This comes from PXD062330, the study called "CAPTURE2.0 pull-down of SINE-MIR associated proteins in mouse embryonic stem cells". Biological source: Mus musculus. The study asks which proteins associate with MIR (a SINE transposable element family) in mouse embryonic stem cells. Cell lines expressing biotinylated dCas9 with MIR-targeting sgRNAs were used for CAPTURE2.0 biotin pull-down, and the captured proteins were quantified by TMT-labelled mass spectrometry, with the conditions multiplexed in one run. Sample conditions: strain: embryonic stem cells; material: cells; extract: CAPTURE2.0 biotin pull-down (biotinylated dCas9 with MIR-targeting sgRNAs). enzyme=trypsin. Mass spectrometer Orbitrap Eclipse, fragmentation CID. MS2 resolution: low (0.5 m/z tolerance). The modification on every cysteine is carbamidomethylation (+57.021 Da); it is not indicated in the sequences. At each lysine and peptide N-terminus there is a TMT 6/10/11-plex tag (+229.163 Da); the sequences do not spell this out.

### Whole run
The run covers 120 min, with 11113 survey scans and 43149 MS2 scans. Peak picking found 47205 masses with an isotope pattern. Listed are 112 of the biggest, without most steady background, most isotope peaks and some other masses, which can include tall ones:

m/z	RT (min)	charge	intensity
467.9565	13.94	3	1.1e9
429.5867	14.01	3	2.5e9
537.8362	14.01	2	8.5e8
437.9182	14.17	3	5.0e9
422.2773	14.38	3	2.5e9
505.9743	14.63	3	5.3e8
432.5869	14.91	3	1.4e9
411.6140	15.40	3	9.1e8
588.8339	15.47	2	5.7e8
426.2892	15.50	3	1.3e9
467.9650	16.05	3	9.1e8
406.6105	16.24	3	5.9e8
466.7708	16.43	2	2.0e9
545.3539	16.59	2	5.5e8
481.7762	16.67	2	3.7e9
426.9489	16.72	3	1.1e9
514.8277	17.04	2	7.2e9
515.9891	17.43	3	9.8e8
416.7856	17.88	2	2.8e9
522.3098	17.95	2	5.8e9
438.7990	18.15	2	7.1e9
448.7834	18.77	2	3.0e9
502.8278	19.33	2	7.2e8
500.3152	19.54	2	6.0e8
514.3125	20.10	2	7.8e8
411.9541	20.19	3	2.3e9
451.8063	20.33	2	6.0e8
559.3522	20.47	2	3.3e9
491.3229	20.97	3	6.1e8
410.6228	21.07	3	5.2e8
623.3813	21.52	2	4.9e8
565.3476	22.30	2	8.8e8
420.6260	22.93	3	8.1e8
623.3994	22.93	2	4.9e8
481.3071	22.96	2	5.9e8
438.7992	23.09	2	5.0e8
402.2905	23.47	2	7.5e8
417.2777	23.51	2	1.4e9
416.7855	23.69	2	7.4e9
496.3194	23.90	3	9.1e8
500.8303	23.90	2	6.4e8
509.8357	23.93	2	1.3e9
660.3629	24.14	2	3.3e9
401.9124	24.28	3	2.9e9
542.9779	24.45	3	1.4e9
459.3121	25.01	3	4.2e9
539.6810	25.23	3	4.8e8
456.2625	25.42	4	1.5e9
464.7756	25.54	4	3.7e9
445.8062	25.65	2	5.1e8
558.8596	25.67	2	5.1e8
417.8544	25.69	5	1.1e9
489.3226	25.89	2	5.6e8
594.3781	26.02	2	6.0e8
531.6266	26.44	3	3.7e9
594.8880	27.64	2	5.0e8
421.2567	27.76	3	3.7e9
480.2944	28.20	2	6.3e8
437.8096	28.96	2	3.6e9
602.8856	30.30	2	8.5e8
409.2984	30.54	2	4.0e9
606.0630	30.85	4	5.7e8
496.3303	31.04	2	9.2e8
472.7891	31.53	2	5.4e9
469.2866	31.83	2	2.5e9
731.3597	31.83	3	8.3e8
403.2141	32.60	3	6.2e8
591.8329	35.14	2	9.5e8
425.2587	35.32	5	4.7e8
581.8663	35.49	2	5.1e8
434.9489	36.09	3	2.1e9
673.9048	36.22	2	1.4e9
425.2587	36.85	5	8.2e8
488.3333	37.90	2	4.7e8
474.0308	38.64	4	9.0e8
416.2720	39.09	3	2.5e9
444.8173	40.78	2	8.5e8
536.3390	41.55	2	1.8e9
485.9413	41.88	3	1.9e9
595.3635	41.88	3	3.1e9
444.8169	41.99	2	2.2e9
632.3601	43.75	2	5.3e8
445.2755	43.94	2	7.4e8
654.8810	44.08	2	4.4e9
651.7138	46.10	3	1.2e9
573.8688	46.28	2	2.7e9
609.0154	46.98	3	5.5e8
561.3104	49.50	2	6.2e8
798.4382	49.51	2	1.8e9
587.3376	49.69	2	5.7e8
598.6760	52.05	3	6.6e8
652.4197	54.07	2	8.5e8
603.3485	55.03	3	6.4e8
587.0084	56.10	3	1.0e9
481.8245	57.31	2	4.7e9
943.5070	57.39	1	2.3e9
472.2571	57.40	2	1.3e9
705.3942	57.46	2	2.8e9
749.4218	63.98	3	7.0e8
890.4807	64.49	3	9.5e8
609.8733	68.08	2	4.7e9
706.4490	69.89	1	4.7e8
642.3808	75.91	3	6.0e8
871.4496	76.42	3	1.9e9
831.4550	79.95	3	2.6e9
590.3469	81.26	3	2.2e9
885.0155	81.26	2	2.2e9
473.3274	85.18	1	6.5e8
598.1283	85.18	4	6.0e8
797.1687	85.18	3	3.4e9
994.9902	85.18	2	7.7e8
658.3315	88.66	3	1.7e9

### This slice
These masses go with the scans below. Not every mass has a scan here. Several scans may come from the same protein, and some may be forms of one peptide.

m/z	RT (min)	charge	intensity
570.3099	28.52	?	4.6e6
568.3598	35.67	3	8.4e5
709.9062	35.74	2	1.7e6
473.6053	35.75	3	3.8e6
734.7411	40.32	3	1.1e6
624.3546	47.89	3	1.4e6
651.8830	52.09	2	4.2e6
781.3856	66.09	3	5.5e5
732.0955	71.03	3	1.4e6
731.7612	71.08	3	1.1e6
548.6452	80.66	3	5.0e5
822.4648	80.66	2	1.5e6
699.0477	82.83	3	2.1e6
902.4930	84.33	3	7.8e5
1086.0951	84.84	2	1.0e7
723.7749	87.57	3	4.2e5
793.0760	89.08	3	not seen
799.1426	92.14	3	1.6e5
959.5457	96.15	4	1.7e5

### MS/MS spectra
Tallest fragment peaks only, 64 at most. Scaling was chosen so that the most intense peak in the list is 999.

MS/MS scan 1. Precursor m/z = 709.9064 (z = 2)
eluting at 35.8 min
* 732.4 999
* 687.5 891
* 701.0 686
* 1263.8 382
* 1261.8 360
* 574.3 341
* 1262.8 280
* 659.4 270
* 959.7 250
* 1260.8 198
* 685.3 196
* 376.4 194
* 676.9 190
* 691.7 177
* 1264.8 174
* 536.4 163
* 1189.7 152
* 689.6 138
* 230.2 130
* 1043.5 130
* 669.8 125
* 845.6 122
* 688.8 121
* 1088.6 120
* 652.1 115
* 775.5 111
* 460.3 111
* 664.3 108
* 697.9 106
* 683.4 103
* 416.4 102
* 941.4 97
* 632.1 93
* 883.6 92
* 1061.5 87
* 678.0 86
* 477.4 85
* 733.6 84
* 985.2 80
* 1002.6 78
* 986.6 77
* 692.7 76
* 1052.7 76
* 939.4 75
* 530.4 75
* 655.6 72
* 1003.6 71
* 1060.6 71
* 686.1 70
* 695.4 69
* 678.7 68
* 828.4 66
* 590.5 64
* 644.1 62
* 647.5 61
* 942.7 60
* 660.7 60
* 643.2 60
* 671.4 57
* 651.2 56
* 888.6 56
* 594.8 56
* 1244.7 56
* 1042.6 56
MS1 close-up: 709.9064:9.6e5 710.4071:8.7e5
Proposed sequence: TENIPVCK
Confidence: 99%
Not ruled out: nothing close
From: DNA ligase 1 (Lig1, P37913)
Assigned peaks:
- y1, 376.4
- y2, 536.4
- y4, 732.4
- y5, 845.6
- y6, 959.7
- y7, 1088.6
- b2, 460.3
- b3, 574.3
- b4, 687.5
- b6, 883.6
- b7, 1043.5
- y5-NH3, 828.4
- y6-NH3, 942.7
- a4, 659.4
- precursor-H2O²⁺, 701.0
- y4+i, 733.6

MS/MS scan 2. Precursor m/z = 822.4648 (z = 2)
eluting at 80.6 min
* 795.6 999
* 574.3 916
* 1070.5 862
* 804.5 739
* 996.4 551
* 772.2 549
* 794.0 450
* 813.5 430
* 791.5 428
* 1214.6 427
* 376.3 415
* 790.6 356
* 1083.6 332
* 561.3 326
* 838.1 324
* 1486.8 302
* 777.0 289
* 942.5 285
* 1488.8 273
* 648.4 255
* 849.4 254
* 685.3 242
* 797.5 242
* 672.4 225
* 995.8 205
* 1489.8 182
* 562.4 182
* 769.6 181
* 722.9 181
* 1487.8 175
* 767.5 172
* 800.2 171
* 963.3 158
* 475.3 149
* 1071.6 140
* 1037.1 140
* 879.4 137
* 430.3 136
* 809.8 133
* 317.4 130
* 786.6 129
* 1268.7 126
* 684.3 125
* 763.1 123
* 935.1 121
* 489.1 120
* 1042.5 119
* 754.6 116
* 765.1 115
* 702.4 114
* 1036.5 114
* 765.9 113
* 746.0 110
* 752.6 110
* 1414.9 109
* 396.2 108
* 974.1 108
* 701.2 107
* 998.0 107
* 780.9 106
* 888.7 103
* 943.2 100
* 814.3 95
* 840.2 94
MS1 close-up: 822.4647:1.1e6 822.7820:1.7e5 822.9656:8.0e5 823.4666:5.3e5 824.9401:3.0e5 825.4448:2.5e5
Proposed sequence: SIMSFFQPTK
Confidence: 99%
Not ruled out: nothing close
From: DNA ligase 1 (Lig1, P37913)
Assigned peaks:
- y1, 376.3
- y3, 574.3
- y4, 702.4
- y5, 849.4
- y6, 996.4
- y7, 1083.6
- y8, 1214.6
- b2, 430.3
- b3, 561.3
- b4, 648.4
- b6, 942.5
- b7, 1070.5
- b9, 1268.7
- a5, 767.5
- a7, 1042.5
- precursor-H2O²⁺, 813.5
- b7+i, 1071.6

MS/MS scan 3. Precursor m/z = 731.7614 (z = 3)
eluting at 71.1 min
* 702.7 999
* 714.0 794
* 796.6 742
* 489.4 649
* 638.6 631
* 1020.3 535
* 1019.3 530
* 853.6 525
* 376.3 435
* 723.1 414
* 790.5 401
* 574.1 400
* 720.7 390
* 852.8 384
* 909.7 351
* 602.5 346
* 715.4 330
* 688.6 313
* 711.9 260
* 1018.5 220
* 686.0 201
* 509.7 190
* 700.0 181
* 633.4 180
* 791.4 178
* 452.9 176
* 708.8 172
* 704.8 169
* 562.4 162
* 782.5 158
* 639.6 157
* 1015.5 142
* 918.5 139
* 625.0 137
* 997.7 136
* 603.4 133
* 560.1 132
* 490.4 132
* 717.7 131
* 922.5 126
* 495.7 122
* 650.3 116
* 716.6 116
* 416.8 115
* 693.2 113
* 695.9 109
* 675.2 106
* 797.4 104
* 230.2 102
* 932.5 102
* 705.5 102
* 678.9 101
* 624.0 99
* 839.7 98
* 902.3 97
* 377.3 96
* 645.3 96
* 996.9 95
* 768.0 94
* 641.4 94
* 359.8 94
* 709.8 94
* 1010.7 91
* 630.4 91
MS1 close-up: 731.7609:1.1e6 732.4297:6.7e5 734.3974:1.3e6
Proposed sequence: KMWLEEQGMILK
Confidence: 99%
Not ruled out: nothing close
From: DNA ligase 1 (Lig1, P37913)
Assigned peaks:
- y1, 376.3
- y2, 489.4
- y3, 602.5
- y5, 790.5
- y6, 918.5
- y9²⁺, 645.3
- b2²⁺, 359.8
- b3²⁺, 452.9
- b5²⁺, 574.1
- b6²⁺, 638.6
- b7²⁺, 702.7
- b9²⁺, 796.6
- b10²⁺, 852.8
- b11²⁺, 909.7
- y4-H2O, 715.4
- y1+i, 377.3
- y2+i, 490.4
- y3+i, 603.4
- y4-H2O+i, 716.6
- y5+i, 791.4

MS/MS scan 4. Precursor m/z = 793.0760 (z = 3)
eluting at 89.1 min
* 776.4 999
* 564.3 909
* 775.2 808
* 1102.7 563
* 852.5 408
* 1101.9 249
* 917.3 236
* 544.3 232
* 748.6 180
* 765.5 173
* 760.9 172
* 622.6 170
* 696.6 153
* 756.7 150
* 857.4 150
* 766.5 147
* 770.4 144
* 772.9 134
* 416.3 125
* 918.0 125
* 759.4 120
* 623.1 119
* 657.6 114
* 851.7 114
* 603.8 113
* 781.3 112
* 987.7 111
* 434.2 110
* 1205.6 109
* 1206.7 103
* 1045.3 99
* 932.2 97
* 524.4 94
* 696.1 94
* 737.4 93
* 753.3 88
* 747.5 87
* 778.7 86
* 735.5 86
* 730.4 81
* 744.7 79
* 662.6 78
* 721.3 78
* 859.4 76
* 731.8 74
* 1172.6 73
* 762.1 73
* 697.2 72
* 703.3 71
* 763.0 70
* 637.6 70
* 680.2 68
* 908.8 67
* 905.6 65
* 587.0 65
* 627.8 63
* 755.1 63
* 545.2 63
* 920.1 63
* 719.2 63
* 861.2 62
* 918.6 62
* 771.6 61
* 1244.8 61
Proposed sequence: AGGPNLDMGYWESLLQQLR
Confidence: 90%
Not ruled out: nothing close
From: Splicing factor Cactin (Cactin, Q9CS00)
Assigned peaks:
- y3, 416.3
- y4, 544.3
- y5, 657.6
- y6, 770.4
- y7, 857.4
- y9, 1172.6
- y9²⁺, 587.0
- b10, 1205.6
- b10²⁺, 603.8
- b11²⁺, 696.6
- b12²⁺, 760.9
- b14²⁺, 861.2
- y4+i, 545.2
- y6+i, 771.6
- b10+i, 1206.7

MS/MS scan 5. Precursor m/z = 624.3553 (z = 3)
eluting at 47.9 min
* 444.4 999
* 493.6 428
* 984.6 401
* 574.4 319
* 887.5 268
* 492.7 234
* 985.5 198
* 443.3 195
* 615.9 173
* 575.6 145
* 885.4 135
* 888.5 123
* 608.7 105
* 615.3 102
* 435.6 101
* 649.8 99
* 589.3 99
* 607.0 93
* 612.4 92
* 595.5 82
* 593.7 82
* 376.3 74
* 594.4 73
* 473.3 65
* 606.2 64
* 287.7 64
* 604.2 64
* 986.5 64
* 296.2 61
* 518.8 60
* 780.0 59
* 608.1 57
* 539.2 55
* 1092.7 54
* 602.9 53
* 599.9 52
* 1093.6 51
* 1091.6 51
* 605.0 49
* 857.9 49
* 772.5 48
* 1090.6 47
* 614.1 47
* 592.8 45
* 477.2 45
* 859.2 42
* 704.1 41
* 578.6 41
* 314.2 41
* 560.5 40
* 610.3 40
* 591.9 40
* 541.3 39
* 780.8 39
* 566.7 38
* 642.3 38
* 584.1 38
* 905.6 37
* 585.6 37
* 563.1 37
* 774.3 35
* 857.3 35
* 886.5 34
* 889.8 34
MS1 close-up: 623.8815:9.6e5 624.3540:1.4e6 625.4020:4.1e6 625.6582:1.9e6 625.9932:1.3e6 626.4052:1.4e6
Proposed sequence: EGDQLIVPSEPTK
Confidence: 99%
Not ruled out: nothing close
From: DNA ligase 1 (Lig1, P37913)
Assigned peaks:
- y1, 376.3
- y2, 477.2
- y3, 574.4
- y6, 887.5
- y6²⁺, 444.4
- y7²⁺, 493.6
- y9²⁺, 607.0
- b6, 885.4
- b6²⁺, 443.3
- b7, 984.6
- b7²⁺, 492.7
- b10²⁺, 649.8
- b4-NH3, 642.3
- y3+i, 575.6
- b6+i, 886.5
- y6+i, 888.5
- b7+i, 985.5

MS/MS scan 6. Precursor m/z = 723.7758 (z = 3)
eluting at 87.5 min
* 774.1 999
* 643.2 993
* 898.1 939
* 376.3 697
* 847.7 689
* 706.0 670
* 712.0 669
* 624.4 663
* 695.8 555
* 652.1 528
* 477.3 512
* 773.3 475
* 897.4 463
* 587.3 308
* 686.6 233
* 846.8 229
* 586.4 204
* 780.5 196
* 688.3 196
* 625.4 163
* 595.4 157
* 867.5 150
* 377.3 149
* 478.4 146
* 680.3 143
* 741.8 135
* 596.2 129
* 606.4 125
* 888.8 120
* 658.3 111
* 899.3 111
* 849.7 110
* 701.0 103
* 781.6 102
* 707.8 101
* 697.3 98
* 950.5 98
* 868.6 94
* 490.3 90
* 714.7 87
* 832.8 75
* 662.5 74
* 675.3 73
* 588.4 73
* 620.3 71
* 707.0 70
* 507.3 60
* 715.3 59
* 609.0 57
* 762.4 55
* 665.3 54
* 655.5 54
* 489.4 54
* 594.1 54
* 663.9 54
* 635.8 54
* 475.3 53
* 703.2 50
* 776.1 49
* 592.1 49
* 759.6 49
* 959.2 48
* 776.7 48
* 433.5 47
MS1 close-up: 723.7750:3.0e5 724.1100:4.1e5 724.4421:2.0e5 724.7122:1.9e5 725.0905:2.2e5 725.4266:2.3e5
Proposed sequence: LMLPPPPLTISGVFTK
Confidence: 99%
Not ruled out: nothing close
From: DNA ligase 1 (Lig1, P37913)
Assigned peaks:
- y1, 376.3
- y2, 477.3
- y3, 624.4
- y5, 780.5
- y6, 867.5
- b3, 587.3
- b9²⁺, 595.4
- b10²⁺, 652.1
- b11²⁺, 695.8
- b13²⁺, 773.3
- b15²⁺, 897.4
- y3-H2O, 606.4
- y5-H2O, 762.4
- b9-H2O²⁺, 586.4
- b11-H2O²⁺ or y11-NH3²⁺, 686.6
- y1+i, 377.3
- y2+i, 478.4
- b3+i, 588.4
- y3+i, 625.4
- y5+i, 781.6
- y6+i, 868.6

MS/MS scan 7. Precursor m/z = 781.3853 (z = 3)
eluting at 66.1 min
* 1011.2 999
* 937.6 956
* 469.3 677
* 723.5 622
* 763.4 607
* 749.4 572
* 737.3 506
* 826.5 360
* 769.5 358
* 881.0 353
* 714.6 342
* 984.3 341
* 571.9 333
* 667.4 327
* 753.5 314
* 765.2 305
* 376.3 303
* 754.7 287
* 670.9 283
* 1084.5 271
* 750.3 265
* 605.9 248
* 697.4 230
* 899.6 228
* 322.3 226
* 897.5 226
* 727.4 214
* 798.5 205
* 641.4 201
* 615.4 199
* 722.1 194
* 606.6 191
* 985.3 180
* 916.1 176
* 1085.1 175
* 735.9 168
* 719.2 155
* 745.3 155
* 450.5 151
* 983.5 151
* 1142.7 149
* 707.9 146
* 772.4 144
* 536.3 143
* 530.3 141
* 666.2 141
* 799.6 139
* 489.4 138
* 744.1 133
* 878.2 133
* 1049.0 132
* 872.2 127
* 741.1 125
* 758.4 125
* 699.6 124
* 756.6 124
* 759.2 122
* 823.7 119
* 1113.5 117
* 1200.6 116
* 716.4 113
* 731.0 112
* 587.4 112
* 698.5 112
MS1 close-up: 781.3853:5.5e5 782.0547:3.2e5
Proposed sequence: QQLQATGDASESAEDIFFR
Confidence: 99%
Not ruled out: nothing close
From: Splicing factor Cactin (Cactin, Q9CS00)
Assigned peaks:
- y2, 322.3
- y3, 469.3
- y5, 697.4
- y6, 826.5
- y7, 897.5
- y9, 1113.5
- y10, 1200.6
- b4, 727.4
- b5, 798.5
- b6, 899.6
- b9, 1142.7
- b9²⁺, 571.9
- b10²⁺, 615.4
- b12²⁺, 723.5
- b13²⁺, 759.2
- b14²⁺, 823.7
- b15²⁺, 881.0
- b16²⁺, 937.6
- b17²⁺, 1011.2
- b18²⁺, 1084.5
- b11-H2O²⁺, 670.9
- b12-H2O²⁺, 714.6
- y5+i, 698.5

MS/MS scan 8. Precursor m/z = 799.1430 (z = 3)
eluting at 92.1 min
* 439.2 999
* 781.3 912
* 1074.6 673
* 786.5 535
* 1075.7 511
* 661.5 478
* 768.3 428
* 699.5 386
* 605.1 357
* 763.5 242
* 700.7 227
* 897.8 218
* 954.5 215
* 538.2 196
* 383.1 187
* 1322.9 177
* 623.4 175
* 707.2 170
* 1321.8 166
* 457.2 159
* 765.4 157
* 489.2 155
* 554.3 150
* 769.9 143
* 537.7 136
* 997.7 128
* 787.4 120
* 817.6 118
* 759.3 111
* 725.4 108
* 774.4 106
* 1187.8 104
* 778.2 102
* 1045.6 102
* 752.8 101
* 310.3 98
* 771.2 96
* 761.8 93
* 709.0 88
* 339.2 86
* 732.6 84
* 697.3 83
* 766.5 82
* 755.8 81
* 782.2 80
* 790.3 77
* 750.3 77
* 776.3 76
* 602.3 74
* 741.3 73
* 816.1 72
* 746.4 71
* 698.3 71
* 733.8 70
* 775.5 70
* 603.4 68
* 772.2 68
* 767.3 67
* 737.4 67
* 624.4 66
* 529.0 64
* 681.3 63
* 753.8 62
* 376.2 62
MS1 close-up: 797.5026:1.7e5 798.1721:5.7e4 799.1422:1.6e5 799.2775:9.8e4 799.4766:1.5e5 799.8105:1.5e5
Proposed sequence: SVVALSPPDLLPVLYLSLNR
Confidence: 90%
Not ruled out: nothing close
From: DNA ligase 1 (Lig1, P37913)
Assigned peaks:
- y4, 489.2
- y5, 602.3
- y6, 765.4
- y9, 1074.6
- y10, 1187.8
- b5, 699.5
- b6, 786.5
- b10²⁺, 605.1
- b11, 1321.8
- b11²⁺, 661.5
- b13²⁺, 759.3
- b14²⁺, 816.1
- b15²⁺, 897.8
- b16²⁺, 954.5
- b17²⁺, 997.7
- y6+i, 766.5
- b6+i, 787.4
- y9+i, 1075.7

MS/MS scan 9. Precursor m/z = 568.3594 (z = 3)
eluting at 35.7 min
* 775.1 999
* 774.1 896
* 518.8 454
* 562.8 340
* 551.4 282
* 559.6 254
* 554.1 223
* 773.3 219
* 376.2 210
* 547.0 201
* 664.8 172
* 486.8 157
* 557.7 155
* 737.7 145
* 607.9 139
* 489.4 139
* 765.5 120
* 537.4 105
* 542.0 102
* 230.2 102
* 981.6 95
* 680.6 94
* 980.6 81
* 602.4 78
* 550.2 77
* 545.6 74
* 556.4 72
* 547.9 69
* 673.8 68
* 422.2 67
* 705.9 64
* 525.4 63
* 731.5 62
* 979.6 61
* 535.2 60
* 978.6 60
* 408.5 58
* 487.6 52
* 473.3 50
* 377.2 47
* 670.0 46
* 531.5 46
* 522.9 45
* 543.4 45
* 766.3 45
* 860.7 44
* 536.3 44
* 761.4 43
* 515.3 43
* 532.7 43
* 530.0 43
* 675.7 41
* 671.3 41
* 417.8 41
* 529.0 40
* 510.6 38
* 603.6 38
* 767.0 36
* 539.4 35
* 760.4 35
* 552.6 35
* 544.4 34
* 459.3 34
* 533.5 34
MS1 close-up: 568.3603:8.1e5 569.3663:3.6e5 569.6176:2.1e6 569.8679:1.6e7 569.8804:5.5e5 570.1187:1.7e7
Proposed sequence: KQQEELLK
Confidence: 98%
Not ruled out: nothing close
From: Splicing factor Cactin (Cactin, Q9CS00)
Assigned peaks:
- y1, 376.2
- y2, 489.4
- y3, 602.4
- y4, 731.5
- b4²⁺, 486.8
- b5²⁺, 551.4
- b6²⁺, 607.9
- b7²⁺, 664.8
- precursor-H2O³⁺, 562.8
- y1+i, 377.2
- y3+i, 603.6

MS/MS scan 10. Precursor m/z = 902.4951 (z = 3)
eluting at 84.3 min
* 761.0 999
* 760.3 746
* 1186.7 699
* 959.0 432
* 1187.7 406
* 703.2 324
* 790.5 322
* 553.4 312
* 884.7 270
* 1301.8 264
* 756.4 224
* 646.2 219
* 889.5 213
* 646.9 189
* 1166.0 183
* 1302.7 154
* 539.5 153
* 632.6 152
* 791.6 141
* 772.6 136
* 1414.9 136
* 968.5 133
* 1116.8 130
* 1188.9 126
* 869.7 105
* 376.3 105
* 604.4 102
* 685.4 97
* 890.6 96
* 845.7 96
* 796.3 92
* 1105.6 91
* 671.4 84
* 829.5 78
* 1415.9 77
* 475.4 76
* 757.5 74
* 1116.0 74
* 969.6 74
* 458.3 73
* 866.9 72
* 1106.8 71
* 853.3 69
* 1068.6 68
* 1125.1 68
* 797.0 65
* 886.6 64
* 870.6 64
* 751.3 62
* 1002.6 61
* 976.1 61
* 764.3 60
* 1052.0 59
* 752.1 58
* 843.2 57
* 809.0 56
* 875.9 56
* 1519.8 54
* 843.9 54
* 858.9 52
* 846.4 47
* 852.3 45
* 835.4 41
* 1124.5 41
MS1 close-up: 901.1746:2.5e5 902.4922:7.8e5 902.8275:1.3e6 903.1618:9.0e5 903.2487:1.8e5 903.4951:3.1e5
Proposed sequence: IDGAVAPDHWLDPSIVWEVK
Confidence: 99%
Not ruled out: nothing close
From: DNA ligase 1 (Lig1, P37913)
Assigned peaks:
- y1, 376.3
- y2, 475.4
- y3, 604.4
- y4, 790.5
- y5, 889.5
- y6, 1002.6
- y8, 1186.7
- y9, 1301.8
- y10, 1414.9
- y12²⁺, 869.7
- y18²⁺, 1124.5
- b5, 685.4
- b6, 756.4
- b8, 968.5
- b9, 1105.6
- b9²⁺, 553.4
- b10²⁺, 646.2
- b11²⁺, 703.2
- b12, 1519.8
- b12²⁺, 760.3
- b13²⁺, 809.0
- b16²⁺, 959.0
- b19²⁺, 1166.0
- y4-H2O, 772.6
- b7-H2O, 835.4
- b12-H2O²⁺, 751.3
- b6+i, 757.5
- y4+i, 791.6
- y5+i, 890.6
- b8+i, 969.6
- y8+i, 1187.7
- y9+i, 1302.7
- y10+i, 1415.9

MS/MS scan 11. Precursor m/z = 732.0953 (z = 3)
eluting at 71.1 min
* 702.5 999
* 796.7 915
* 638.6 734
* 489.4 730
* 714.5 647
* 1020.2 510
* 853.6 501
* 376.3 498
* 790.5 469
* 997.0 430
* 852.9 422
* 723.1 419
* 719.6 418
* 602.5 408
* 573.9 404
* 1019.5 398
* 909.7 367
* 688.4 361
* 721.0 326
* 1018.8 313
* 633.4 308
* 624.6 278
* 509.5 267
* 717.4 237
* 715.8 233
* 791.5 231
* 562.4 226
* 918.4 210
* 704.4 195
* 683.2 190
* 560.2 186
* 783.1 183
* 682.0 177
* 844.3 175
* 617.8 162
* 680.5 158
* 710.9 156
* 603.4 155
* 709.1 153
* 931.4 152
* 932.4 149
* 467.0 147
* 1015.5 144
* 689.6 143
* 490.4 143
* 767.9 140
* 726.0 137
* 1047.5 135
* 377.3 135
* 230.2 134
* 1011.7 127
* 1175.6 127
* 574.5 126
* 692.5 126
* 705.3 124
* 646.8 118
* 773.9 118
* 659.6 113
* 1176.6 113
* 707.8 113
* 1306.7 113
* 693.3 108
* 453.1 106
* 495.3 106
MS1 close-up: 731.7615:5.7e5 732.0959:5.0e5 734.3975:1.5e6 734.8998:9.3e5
Proposed sequence: KMWLEEQGMILK as its M+1 isotope
Confidence: 99%
Not ruled out: nothing close
From: DNA ligase 1 (Lig1, P37913)
Assigned peaks:
- y1, 376.3
- y2, 489.4
- y3, 602.5
- y5, 790.5
- y6, 918.4
- y7, 1047.5
- b4²⁺, 509.5
- b5²⁺, 573.9
- b6²⁺, 638.6
- b7²⁺, 702.5
- b9²⁺, 796.7
- b10²⁺, 852.9
- b11²⁺, 909.7
- precursor-H2O³⁺, 726.0
- y1+i, 377.3
- y2+i, 490.4
- y3+i, 603.4
- y5+i, 791.5

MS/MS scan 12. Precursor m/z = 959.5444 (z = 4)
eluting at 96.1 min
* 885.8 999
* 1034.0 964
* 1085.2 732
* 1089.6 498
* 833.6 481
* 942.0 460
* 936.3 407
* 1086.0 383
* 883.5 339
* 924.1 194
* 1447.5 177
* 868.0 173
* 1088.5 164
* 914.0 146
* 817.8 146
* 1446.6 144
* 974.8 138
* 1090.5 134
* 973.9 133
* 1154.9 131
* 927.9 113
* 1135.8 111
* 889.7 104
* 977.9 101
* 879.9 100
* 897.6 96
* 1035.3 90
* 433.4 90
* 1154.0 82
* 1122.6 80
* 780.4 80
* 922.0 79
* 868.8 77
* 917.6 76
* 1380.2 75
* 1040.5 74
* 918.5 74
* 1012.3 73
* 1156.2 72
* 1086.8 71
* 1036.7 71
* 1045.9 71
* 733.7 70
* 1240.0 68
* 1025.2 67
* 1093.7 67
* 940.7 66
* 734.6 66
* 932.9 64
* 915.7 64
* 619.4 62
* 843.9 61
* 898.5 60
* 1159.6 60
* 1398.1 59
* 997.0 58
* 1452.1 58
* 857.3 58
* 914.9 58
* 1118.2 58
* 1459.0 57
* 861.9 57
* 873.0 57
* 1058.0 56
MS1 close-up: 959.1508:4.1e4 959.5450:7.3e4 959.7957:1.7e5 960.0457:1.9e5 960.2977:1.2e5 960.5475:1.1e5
Proposed sequence: LGLAEQSVLAALAQAVSLTPPGQEFPTVVVDAGK
Confidence: 60%
Not ruled out: none of these - 40%
From: DNA ligase 1 (Lig1, P37913), if the peptide is right
Assigned peaks:
- y2, 433.4
- y4, 619.4
- y15²⁺, 885.8
- y16²⁺, 936.3
- y19²⁺, 1085.2
- b15²⁺, 833.6
- b19²⁺, 1034.0
- b17-H2O²⁺, 917.6

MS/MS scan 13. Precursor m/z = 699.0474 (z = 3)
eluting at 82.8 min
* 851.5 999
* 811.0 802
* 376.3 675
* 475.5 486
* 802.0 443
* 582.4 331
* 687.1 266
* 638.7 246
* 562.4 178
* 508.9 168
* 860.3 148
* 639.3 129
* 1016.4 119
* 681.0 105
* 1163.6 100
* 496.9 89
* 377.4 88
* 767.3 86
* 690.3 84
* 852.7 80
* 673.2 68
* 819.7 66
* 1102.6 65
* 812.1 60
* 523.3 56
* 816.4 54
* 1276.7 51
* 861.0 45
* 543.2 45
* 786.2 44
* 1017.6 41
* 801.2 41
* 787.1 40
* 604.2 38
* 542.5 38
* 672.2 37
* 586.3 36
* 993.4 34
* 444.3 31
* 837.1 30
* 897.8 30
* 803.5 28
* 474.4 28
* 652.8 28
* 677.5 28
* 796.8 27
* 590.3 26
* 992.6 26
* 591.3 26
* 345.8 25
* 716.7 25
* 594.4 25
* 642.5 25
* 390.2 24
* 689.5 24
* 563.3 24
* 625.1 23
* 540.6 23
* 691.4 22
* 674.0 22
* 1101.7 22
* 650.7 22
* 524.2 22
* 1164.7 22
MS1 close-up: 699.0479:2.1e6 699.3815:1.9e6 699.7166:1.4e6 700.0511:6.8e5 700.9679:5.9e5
Proposed sequence: DTEQIAEFLEQSVK
Confidence: 99%
Not ruled out: nothing close
From: DNA ligase 1 (Lig1, P37913)
Assigned peaks:
- y1, 376.3
- y2, 475.5
- y3, 562.4
- y4, 690.3
- y5, 819.7
- y7²⁺, 540.6
- b7, 1016.4
- b7²⁺, 508.9
- b8, 1163.6
- b8²⁺, 582.4
- b9, 1276.7
- b9²⁺, 638.7
- b11²⁺, 767.3
- b12²⁺, 811.0
- b13²⁺, 860.3
- b12-H2O²⁺, 802.0
- b13-H2O²⁺, 851.5
- y1+i, 377.4
- y3+i, 563.3
- y4+i, 691.4
- b7+i, 1017.6
- b8+i, 1164.7

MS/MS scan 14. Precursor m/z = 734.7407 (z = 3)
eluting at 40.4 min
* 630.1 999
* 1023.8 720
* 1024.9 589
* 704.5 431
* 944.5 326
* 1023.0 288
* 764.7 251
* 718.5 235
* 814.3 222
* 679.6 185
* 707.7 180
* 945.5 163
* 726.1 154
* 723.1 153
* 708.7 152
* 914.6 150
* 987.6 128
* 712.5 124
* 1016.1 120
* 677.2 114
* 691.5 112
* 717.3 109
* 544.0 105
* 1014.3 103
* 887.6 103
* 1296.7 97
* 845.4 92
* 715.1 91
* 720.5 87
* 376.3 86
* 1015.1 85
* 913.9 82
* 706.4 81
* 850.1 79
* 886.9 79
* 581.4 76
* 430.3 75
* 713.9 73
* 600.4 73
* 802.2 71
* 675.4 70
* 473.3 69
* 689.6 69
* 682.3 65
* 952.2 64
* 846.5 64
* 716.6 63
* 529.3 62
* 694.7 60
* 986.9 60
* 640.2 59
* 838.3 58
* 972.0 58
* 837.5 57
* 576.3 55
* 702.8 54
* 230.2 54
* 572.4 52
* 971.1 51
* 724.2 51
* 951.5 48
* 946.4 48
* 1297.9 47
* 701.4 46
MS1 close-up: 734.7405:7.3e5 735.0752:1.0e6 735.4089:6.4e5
Proposed sequence: AEVAEKGDVGLVAENSR
Confidence: 99%
Not ruled out: nothing close
From: DNA ligase 1 (Lig1, P37913)
Assigned peaks:
- y3, 376.3
- y5, 576.3
- y6, 675.4
- y8, 845.4
- y9, 944.5
- y13²⁺, 802.2
- y14²⁺, 837.5
- y15²⁺, 886.9
- y16²⁺, 951.5
- b2, 430.3
- b3, 529.3
- b4, 600.4
- b6²⁺, 544.0
- b8²⁺, 630.1
- b9²⁺, 679.6
- b11²⁺, 764.7
- b12²⁺, 814.3
- b14²⁺, 913.9
- b15²⁺, 971.1
- a5, 701.4
- y8+i, 846.5
- y9+i, 945.5

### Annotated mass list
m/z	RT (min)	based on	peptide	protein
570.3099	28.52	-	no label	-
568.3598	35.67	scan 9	KQQEELLK	Cactin
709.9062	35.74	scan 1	TENIPVCK	Lig1
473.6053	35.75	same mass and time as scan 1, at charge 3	TENIPVCK	Lig1
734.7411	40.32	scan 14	AEVAEKGDVGLVAENSR	Lig1
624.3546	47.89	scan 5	EGDQLIVPSEPTK	Lig1
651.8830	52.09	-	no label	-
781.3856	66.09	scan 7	QQLQATGDASESAEDIFFR	Cactin
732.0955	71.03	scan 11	KMWLEEQGMILK as its M+1 isotope	Lig1
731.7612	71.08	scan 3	KMWLEEQGMILK	Lig1
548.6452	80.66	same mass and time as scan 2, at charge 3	SIMSFFQPTK	Lig1
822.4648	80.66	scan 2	SIMSFFQPTK	Lig1
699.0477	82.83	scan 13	DTEQIAEFLEQSVK	Lig1
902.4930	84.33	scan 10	IDGAVAPDHWLDPSIVWEVK	Lig1
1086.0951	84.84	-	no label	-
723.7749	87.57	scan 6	LMLPPPPLTISGVFTK	Lig1
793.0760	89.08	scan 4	AGGPNLDMGYWESLLQQLR	Cactin
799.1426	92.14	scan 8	SVVALSPPDLLPVLYLSLNR	Lig1
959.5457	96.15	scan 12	LGLAEQSVLAALAQAVSLTPPGQEFPTVVVDAGK (uncertain)	Lig1, if the peptide is right

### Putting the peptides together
- Scans 1, 2, 3, 5, 6, 8, 10, 11, 13 and 14: 9 peptides of DNA ligase 1 (Lig1, P37913). These scans cover residues 4-13, 175-187, 197-204, 316-335, 369-385, 390-405, 491-502, 701-714 and 824-843 of its 916 residues. Scan 12 may belong here too.
- Scans 4, 7 and 9: 3 peptides of Splicing factor Cactin (Cactin, Q9CS00). These scans cover residues 173-180, 449-467 and 604-622 of its 772 residues.